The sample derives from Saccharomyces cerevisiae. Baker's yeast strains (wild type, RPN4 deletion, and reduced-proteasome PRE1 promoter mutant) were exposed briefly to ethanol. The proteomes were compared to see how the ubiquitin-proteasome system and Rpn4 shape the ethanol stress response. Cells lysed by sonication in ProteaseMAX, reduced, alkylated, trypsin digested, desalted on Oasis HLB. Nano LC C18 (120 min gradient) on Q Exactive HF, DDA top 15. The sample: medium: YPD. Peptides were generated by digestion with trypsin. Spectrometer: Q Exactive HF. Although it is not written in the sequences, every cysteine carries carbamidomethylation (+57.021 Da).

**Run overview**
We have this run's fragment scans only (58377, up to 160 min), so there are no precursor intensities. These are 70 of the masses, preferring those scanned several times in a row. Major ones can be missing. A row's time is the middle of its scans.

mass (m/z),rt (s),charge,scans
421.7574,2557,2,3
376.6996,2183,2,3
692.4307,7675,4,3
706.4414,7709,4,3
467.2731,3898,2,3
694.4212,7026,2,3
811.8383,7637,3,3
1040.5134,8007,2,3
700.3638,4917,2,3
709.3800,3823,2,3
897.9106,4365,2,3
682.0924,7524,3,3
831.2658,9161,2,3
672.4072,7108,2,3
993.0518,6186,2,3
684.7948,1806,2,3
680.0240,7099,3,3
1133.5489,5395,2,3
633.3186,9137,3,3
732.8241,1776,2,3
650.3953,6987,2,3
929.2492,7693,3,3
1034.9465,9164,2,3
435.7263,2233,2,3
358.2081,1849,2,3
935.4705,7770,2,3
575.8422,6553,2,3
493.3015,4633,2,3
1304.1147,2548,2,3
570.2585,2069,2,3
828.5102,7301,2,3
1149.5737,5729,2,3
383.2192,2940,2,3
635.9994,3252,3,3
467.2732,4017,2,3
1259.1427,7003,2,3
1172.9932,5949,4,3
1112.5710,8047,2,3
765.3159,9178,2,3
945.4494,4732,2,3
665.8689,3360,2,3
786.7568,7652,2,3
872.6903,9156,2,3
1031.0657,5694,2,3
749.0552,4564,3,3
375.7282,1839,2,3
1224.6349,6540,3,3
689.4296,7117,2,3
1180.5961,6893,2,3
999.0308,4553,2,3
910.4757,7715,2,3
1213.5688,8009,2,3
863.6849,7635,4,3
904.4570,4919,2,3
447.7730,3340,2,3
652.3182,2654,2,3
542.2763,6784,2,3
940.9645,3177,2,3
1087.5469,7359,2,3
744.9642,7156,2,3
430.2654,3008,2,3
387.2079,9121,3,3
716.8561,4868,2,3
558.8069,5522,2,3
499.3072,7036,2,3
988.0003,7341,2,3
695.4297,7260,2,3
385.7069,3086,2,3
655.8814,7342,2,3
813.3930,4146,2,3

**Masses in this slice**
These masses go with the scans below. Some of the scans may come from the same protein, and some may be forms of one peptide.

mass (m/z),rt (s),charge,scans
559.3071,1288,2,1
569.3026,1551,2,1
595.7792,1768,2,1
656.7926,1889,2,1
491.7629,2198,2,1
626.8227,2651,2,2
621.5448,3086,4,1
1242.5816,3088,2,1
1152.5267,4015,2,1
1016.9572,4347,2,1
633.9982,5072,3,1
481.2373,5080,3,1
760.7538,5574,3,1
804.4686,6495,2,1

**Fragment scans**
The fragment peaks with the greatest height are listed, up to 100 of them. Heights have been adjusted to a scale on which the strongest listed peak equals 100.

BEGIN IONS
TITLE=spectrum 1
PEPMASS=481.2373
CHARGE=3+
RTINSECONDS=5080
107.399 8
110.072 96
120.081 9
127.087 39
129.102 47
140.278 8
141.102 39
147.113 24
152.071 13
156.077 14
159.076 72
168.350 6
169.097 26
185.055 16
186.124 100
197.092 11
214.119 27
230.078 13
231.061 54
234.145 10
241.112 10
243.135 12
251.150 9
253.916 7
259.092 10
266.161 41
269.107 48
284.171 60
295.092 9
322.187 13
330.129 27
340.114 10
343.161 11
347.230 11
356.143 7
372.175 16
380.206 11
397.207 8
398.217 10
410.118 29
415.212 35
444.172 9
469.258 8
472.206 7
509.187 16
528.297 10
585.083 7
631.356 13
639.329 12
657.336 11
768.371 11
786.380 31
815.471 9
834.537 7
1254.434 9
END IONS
Interpreted peaks: 186.124 -> a2; 110.072 -> imm H; 284.171 -> y2; 129.102 -> y1-H2O; 266.161 -> y2-H2O; 415.212 -> y3; 786.380 -> y6; 330.129 -> VDD internal; 214.119 -> b2; 147.113 -> y1; 372.175 -> IEE internal; 639.329 -> y5-H2O; 768.371 -> y6-H2O; 197.092 -> b2-NH3; 657.336 -> y5; 528.297 -> y4; 444.172 -> b4
Rank 1: NVDDVIEEIMHK 0.99
Protein: Ribosome maturation protein SDO1 (SDO1, Q07953)

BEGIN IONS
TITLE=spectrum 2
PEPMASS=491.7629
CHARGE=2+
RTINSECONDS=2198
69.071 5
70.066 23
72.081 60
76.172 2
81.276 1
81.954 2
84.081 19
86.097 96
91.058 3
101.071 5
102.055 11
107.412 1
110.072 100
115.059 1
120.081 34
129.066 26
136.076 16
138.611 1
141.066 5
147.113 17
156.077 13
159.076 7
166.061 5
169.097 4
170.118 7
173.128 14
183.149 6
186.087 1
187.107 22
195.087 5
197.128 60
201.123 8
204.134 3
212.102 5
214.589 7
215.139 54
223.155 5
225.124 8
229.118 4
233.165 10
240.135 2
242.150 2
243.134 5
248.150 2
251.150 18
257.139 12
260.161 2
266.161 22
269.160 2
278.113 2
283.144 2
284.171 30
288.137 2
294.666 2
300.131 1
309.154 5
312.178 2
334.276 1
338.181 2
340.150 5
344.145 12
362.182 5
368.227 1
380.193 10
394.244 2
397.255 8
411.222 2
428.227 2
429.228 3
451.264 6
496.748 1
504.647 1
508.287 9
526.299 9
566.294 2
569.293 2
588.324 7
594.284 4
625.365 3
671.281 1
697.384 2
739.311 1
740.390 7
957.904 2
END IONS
Interpreted peaks: 110.072 -> imm H; 86.097 -> imm L/I; 72.081 -> imm V; 215.139 -> a2; 284.171 -> y2; 266.161 -> y2-H2O; 84.081 -> imm K-NH3; 251.150 -> LH internal; 147.113 -> y1; 344.145 -> DVE internal; 102.055 -> a1; 380.193 -> ELH internal; 508.287 -> y4-H2O; 526.299 -> y4; 397.255 -> y3; 225.124 -> b2-H2O; 201.123 -> ID-CO internal; 740.390 -> y6; 362.182 -> ELH-H2O internal; 223.155 -> LH-CO internal; 340.150 -> b3-H2O; 243.134 -> b2; 229.118 -> ID internal; 625.365 -> y5
Rank 1: EIDVELHK 0.99
Protein: General transcriptional corepressor TUP1 (TUP1, P16649)

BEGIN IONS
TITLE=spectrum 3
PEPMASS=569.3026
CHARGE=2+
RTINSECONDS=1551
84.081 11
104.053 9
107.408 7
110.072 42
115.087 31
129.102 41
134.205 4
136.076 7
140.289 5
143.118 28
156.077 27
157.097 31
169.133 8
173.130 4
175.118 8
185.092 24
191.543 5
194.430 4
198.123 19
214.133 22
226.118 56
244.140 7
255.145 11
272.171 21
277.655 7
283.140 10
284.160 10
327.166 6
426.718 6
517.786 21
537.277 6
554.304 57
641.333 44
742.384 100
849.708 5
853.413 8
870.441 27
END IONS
Interpreted peaks: 742.384 -> y7; 554.304 -> y5; 226.118 -> PQ internal; 641.333 -> y6; 157.097 -> SP-CO internal; 143.118 -> a2; 870.441 -> y8; 185.092 -> SP internal; 272.171 -> y2; 198.123 -> PQ-CO internal; 255.145 -> y2-NH3; 283.140 -> PGQ internal; 175.118 -> y1; 853.413 -> y8-NH3; 277.655 -> y5 2+; 426.718 -> y8-H2O 2+; 537.277 -> y5-NH3; 327.166 -> PQT internal
Rank 1: AVPQTSPGQPR 0.99
Protein: Tyrosine-protein phosphatase CDC14 (CDC14, Q00684)

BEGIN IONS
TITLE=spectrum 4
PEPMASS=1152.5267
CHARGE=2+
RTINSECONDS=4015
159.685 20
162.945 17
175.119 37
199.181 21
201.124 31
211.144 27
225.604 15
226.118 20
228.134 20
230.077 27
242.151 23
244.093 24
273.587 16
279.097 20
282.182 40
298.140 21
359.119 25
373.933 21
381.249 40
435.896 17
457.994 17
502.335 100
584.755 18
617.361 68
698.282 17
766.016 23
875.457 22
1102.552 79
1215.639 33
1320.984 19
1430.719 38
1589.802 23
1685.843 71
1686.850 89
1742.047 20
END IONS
Interpreted peaks: 502.335 -> y4; 1686.850 -> y16 isotope; 1102.552 -> y10; 1685.843 -> y16; 617.361 -> y5; 1430.719 -> y13; 175.119 -> y1; 1215.639 -> y11; 359.119 -> EDN internal
Rank 1: MEDNEPSATNINNAADDTILR 0.90
Protein: Tyrosine-protein phosphatase CDC14 (CDC14, Q00684)

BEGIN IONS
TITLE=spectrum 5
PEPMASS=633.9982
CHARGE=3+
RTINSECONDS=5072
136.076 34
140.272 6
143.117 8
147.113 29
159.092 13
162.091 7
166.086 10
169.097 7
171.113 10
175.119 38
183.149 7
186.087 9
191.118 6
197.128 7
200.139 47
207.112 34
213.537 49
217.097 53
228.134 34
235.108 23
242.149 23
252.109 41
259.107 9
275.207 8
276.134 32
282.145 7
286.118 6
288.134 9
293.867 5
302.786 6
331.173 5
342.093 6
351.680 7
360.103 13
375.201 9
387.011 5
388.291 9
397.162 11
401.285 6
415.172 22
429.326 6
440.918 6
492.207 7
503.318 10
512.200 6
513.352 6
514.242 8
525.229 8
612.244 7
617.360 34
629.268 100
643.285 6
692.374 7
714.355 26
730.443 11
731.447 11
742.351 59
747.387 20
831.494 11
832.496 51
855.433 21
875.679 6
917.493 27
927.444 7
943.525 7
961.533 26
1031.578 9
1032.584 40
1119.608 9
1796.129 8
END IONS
Interpreted peaks: 629.268 -> b5; 742.351 -> b6; 252.109 -> b2; 136.076 -> imm Y; 147.113 -> y1; 917.493 -> y8; 714.355 -> a6; 415.172 -> b3; 855.433 -> b7; 747.387 -> y6; 360.103 -> EDD internal; 397.162 -> b3-H2O; 503.318 -> y4; 388.291 -> y3; 275.207 -> y2; 514.242 -> b4; 492.207 -> NYVD internal; 612.244 -> b5-NH3; 342.093 -> EDD-H2O internal
Rank 1: HNYVDILQGIEDDLKK 0.99
Protein: Signal recognition particle receptor subunit alpha homolog (SRP101, P32916)
Probably co-isolated: FSAETLSELIR (2+), giving 175.119 -> y1; 235.108 -> b2; 401.285 -> y3; 617.360 -> y5; 730.443 -> y6; 831.494 -> y7; 1031.578 -> y9

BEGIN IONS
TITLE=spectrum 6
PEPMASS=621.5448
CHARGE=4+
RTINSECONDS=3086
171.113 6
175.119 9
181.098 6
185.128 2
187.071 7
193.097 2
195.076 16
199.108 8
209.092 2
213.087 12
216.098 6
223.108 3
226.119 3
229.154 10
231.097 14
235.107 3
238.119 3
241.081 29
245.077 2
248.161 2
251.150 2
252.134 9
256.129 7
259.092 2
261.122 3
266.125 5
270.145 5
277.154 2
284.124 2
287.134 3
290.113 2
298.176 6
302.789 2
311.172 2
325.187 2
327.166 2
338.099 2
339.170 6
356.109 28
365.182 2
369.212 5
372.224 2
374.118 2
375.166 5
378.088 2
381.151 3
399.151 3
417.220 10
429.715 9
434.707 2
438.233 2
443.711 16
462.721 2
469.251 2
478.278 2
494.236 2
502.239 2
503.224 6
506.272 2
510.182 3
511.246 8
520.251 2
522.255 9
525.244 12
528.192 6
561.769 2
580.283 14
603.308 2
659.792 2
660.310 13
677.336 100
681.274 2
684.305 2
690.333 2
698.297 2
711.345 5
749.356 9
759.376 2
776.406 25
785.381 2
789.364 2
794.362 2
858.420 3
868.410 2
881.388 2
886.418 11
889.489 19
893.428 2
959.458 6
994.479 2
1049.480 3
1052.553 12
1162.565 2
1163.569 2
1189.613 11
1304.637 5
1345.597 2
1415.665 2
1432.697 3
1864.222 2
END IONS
Interpreted peaks: 677.336 -> y5; 241.081 -> b2-H2O; 356.109 -> b3-H2O; 776.406 -> y6; 889.489 -> y7; 231.097 -> a2; 580.283 -> y4; 660.310 -> y5-NH3; 1052.553 -> y8; 1189.613 -> y9; 417.220 -> y3; 252.134 -> ATP-H2O internal; 175.119 -> y1; 199.108 -> TP internal; 187.071 -> DA internal; 256.129 -> PAS internal; 171.113 -> TP-CO internal; 181.098 -> TP-H2O internal; 503.224 -> PYNQ internal; 528.192 -> b5-H2O; 339.170 -> y5 2+; 270.145 -> ATP internal; 266.125 -> HQ internal; 369.212 -> PASL internal; 375.166 -> PYN internal; 1304.637 -> y10; 261.122 -> PY internal; 381.151 -> HQD internal; 238.119 -> PAS-H2O internal; 1432.697 -> y11; 245.077 -> ED internal; 251.150 -> LH internal; 785.381 -> y12 2+; 506.272 -> PASLH internal; 1415.665 -> y11-NH3; 277.154 -> YL internal; 259.092 -> b2; 494.236 -> LHQD internal; 374.118 -> b3; 759.376 -> y6-NH3
Rank 1: EEDATPASLHQDHYLVPYNQR 0.99
Protein: General transcriptional corepressor TUP1 (TUP1, P16649)

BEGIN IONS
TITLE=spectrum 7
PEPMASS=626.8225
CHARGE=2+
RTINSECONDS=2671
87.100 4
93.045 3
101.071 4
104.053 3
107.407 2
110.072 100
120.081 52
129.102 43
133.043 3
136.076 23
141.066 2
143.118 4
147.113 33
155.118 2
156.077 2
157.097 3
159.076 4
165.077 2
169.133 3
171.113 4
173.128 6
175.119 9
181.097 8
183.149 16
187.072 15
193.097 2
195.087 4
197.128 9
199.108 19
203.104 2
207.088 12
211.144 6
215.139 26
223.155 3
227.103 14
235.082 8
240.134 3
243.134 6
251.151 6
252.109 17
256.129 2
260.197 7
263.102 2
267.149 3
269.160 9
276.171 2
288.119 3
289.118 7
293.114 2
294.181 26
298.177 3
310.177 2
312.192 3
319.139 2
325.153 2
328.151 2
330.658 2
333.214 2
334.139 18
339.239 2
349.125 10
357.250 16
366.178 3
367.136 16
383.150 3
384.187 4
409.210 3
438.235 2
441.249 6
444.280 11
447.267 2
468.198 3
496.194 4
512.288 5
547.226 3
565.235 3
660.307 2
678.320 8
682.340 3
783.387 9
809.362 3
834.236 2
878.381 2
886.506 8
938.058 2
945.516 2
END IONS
Interpreted peaks: 110.072 -> imm H; 129.102 -> y1-H2O; 147.113 -> y1; 294.181 -> PTL-H2O internal; 252.109 -> b2; 357.250 -> y3; 367.136 -> b3; 444.280 -> y4; 349.125 -> b3-H2O; 886.506 -> y8; 678.320 -> b6; 235.082 -> b2-NH3; 260.197 -> y2; 809.362 -> b7; 565.235 -> b5; 298.177 -> SPL internal; 312.192 -> PTL internal; 104.053 -> imm M; 547.226 -> b5-H2O; 330.658 -> b6-H2O 2+; 660.307 -> b6-H2O; 878.381 -> b8-H2O; 339.239 -> y3-H2O
Rank 1: HNDPTLMSPLK 0.99
Protein: Signal recognition particle receptor subunit alpha homolog (SRP101, P32916)

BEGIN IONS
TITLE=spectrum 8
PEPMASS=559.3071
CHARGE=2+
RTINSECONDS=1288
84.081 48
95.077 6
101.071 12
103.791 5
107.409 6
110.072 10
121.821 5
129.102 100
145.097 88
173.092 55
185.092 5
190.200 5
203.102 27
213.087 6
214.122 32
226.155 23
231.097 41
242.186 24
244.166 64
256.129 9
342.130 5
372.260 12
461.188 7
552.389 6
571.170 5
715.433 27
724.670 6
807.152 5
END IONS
Interpreted peaks: 129.102 -> y1-H2O; 145.097 -> a2; 244.166 -> y2; 173.092 -> b2; 84.081 -> imm K-NH3; 715.433 -> y6; 226.155 -> y2-H2O; 372.260 -> y3; 256.129 -> b3-H2O; 461.188 -> TETE internal
Rank 1: TATETEIKPK 0.85
Protein: General transcriptional corepressor TUP1 (TUP1, P16649)

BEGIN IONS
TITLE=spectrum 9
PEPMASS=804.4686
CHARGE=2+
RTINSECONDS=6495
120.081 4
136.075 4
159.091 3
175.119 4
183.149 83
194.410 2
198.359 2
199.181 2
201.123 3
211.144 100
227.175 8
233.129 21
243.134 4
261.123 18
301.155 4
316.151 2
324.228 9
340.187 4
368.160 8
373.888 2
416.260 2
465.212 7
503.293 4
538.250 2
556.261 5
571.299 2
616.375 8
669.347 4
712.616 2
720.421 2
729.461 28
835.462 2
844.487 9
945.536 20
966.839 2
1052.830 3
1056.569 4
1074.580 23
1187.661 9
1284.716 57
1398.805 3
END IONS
Interpreted peaks: 211.144 -> b2; 183.149 -> a2; 1284.716 -> y11; 729.461 -> y6; 1074.580 -> y9; 945.536 -> y8; 324.228 -> b3; 1187.661 -> y10; 844.487 -> y7; 227.175 -> LL internal; 616.375 -> y5; 556.261 -> PIETD internal; 669.347 -> PIETDI internal; 503.293 -> y4; 340.187 -> PIE internal; 175.119 -> y1; 1056.569 -> y9-H2O; 243.134 -> IE internal; 201.123 -> LS internal; 199.181 -> LL-CO internal; 416.260 -> y3
Rank 1: PLLPIETDILSQLR 0.99
Protein: ATP-dependent RNA helicase MAK5 (MAK5, P38112)

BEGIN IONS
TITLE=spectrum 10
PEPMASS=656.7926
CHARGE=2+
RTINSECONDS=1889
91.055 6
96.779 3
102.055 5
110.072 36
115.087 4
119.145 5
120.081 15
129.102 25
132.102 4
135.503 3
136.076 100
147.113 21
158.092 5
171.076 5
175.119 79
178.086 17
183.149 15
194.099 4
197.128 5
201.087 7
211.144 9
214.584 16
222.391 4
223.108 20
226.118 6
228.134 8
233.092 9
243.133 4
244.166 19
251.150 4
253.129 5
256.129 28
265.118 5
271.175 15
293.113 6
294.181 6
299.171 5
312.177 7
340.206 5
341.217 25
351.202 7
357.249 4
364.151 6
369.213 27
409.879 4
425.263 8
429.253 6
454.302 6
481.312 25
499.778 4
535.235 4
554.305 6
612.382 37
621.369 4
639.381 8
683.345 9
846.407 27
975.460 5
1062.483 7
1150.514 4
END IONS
Interpreted peaks: 136.076 -> imm Y; 175.119 -> y1; 110.072 -> imm H; 846.407 -> y6; 223.108 -> a2; 683.345 -> y5; 233.092 -> b2-H2O; 425.263 -> y3; 312.177 -> y2; 1062.483 -> y8; 554.305 -> y4; 293.113 -> EY internal; 265.118 -> EY-CO internal; 102.055 -> imm E; 975.460 -> y7; 158.092 -> y1-NH3; 243.133 -> EI internal; 251.150 -> IH internal; 535.235 -> YEEI internal
Rank 1: YSSEYEEIHR 0.99
Protein: Probable GTPase-activating protein GYL1 (GYL1, Q04322)

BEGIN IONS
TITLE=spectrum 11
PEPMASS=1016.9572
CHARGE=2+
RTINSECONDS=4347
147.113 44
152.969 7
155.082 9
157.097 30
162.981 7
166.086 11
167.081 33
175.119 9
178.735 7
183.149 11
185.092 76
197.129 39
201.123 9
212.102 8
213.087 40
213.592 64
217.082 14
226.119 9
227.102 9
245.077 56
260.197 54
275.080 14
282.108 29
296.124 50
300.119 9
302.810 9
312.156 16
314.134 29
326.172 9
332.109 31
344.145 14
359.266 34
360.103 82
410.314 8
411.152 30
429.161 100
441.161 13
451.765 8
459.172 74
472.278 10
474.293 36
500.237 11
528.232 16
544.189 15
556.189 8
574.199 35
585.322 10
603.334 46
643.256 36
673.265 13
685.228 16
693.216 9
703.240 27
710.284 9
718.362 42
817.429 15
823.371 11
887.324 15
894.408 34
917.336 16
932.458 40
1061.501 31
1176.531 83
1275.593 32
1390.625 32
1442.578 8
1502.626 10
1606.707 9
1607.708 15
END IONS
Interpreted peaks: 429.161 -> DPSE internal; 1176.531 -> y10; 360.103 -> DED internal; 459.172 -> EDVD internal; 260.197 -> y2; 296.124 -> TDP-H2O internal; 603.334 -> y5; 147.113 -> y1; 718.362 -> y6; 932.458 -> y8; 197.129 -> b2-H2O; 643.256 -> PSEDVD internal; 474.293 -> y4; 359.266 -> y3; 1275.593 -> y11; 1390.625 -> y12; 332.109 -> SED internal; 1061.501 -> y9; 314.134 -> TDP internal; 282.108 -> DPS-H2O internal; 528.232 -> PSEDV internal; 312.156 -> b3-H2O; 817.429 -> y7; 1607.708 -> y14 isotope; 344.145 -> EDV internal; 1502.626 -> y13-NH3; 585.322 -> y5-H2O; 1606.707 -> y14; 300.119 -> DPS internal
Rank 1: LTDPSEDVDEDVDEDVLK 0.99
Protein: ATP-dependent RNA helicase MAK5 (MAK5, P38112)

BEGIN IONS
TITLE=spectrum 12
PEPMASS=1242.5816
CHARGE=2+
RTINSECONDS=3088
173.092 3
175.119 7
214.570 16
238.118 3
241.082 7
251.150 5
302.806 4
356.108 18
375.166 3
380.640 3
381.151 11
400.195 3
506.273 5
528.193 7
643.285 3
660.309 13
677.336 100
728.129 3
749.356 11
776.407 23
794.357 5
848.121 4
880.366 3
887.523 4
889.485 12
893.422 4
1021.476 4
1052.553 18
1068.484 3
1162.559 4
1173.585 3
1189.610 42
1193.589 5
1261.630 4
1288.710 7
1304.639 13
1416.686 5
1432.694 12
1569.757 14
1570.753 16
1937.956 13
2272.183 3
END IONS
Interpreted peaks: 677.336 -> y5; 1189.610 -> y9; 776.407 -> y6; 356.108 -> b3-H2O; 1052.553 -> y8; 1570.753 -> y12 isotope; 1569.757 -> y12; 660.309 -> y5-NH3; 1304.639 -> y10; 1937.956 -> y16; 889.485 -> y7; 1432.694 -> y11; 381.151 -> HQD internal; 528.193 -> b5-H2O; 241.082 -> b2-H2O; 175.119 -> y1; 251.150 -> LH internal; 506.273 -> PASLH internal; 375.166 -> PYN internal; 173.092 -> AT internal; 400.195 -> y3-NH3
Rank 1: EEDATPASLHQDHYLVPYNQR with an M+1 precursor 0.99
Protein: General transcriptional corepressor TUP1 (TUP1, P16649)

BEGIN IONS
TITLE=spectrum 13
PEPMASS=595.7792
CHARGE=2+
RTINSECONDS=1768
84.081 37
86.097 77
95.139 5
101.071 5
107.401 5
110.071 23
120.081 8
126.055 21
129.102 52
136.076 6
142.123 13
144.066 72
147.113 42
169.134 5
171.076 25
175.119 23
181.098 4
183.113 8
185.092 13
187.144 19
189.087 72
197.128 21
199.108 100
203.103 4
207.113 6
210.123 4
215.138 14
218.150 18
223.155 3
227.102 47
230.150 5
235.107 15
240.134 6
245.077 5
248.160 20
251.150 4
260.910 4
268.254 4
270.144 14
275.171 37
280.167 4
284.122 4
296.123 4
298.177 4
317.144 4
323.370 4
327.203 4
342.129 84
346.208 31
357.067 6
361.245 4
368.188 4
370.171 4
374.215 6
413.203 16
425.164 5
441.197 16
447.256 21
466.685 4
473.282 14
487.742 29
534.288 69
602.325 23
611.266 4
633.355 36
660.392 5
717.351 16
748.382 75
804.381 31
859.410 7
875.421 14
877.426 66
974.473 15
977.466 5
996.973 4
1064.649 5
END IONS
Interpreted peaks: 342.129 -> PED internal; 748.382 -> y8; 189.087 -> a2; 534.288 -> y6; 877.426 -> y9; 129.102 -> y1-H2O; 147.113 -> y1; 84.081 -> imm K-NH3; 275.171 -> y3; 633.355 -> y7; 346.208 -> y4; 487.742 -> y10 2+; 447.256 -> y5; 218.150 -> y2; 441.197 -> PEDV internal; 974.473 -> y10; 859.410 -> y9-H2O; 425.164 -> b4-H2O; 296.123 -> b3-H2O; 317.144 -> STAG internal
Rank 1: DTPEDVSTAGAK 0.99
Protein: Uncharacterized protein YIL002W-A (YIL002W-A, Q3E7Z5)

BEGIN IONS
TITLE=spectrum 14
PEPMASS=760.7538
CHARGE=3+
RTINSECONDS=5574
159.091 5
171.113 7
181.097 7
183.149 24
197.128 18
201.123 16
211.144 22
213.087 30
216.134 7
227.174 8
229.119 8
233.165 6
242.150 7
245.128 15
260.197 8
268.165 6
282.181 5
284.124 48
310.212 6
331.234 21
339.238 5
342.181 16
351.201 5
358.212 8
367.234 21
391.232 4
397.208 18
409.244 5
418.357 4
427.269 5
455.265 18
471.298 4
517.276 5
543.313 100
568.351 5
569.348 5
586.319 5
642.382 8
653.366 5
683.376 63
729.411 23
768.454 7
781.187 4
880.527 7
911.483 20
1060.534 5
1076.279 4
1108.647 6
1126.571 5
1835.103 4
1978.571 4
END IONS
Interpreted peaks: 543.313 -> y5; 683.376 -> PPFLLD internal; 284.124 -> PDA internal; 729.411 -> y7; 331.234 -> y3; 455.265 -> IPPF internal; 397.208 -> PDAL internal; 342.181 -> PPF internal; 260.197 -> y2; 358.212 -> PFL internal; 642.382 -> y6; 880.527 -> b8; 216.134 -> b2; 1108.647 -> b10; 586.319 -> PFLLD internal; 409.244 -> b4-NH3; 339.238 -> KPI internal; 568.351 -> PPFLL internal; 471.298 -> PFLL internal
Rank 1: SKPIPPFLLDLDSQSVPDALK 0.90
Protein: General transcriptional corepressor TUP1 (TUP1, P16649)

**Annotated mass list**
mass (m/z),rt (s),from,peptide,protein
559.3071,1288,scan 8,TATETEIKPK,TUP1
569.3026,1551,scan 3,AVPQTSPGQPR,CDC14
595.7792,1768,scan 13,DTPEDVSTAGAK,YIL002W-A
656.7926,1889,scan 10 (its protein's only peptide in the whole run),YSSEYEEIHR,GYL1 (rests on one peptide)
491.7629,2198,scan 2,EIDVELHK,TUP1
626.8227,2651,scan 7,HNDPTLMSPLK,SRP101
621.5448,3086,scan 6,EEDATPASLHQDHYLVPYNQR,TUP1
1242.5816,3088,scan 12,EEDATPASLHQDHYLVPYNQR with an M+1 precursor,TUP1
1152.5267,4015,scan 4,MEDNEPSATNINNAADDTILR,CDC14
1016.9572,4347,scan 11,LTDPSEDVDEDVDEDVLK,MAK5
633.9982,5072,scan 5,HNYVDILQGIEDDLKK,SRP101
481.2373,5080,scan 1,NVDDVIEEIMHK,SDO1
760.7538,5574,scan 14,SKPIPPFLLDLDSQSVPDALK,TUP1
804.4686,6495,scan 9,PLLPIETDILSQLR,MAK5

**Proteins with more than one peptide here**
- Scans 2, 6, 8, 12 and 14: 4 peptides of General transcriptional corepressor TUP1 (TUP1, P16649). These scans cover residues 261-291, 295-315 and 332-339 of its 713 residues.
- Scans 3 and 4: 2 peptides of Tyrosine-protein phosphatase CDC14 (CDC14, Q00684). These scans cover residues 424-434 and 500-520 of its 551 residues.
- Scans 5 and 7: 2 peptides of Signal recognition particle receptor subunit alpha homolog (SRP101, P32916). These scans cover residues 135-150 and 516-526 of its 621 residues.
- Scans 9 and 11: 2 peptides of ATP-dependent RNA helicase MAK5 (MAK5, P38112). These scans cover residues 134-151 and 626-639 of its 773 residues.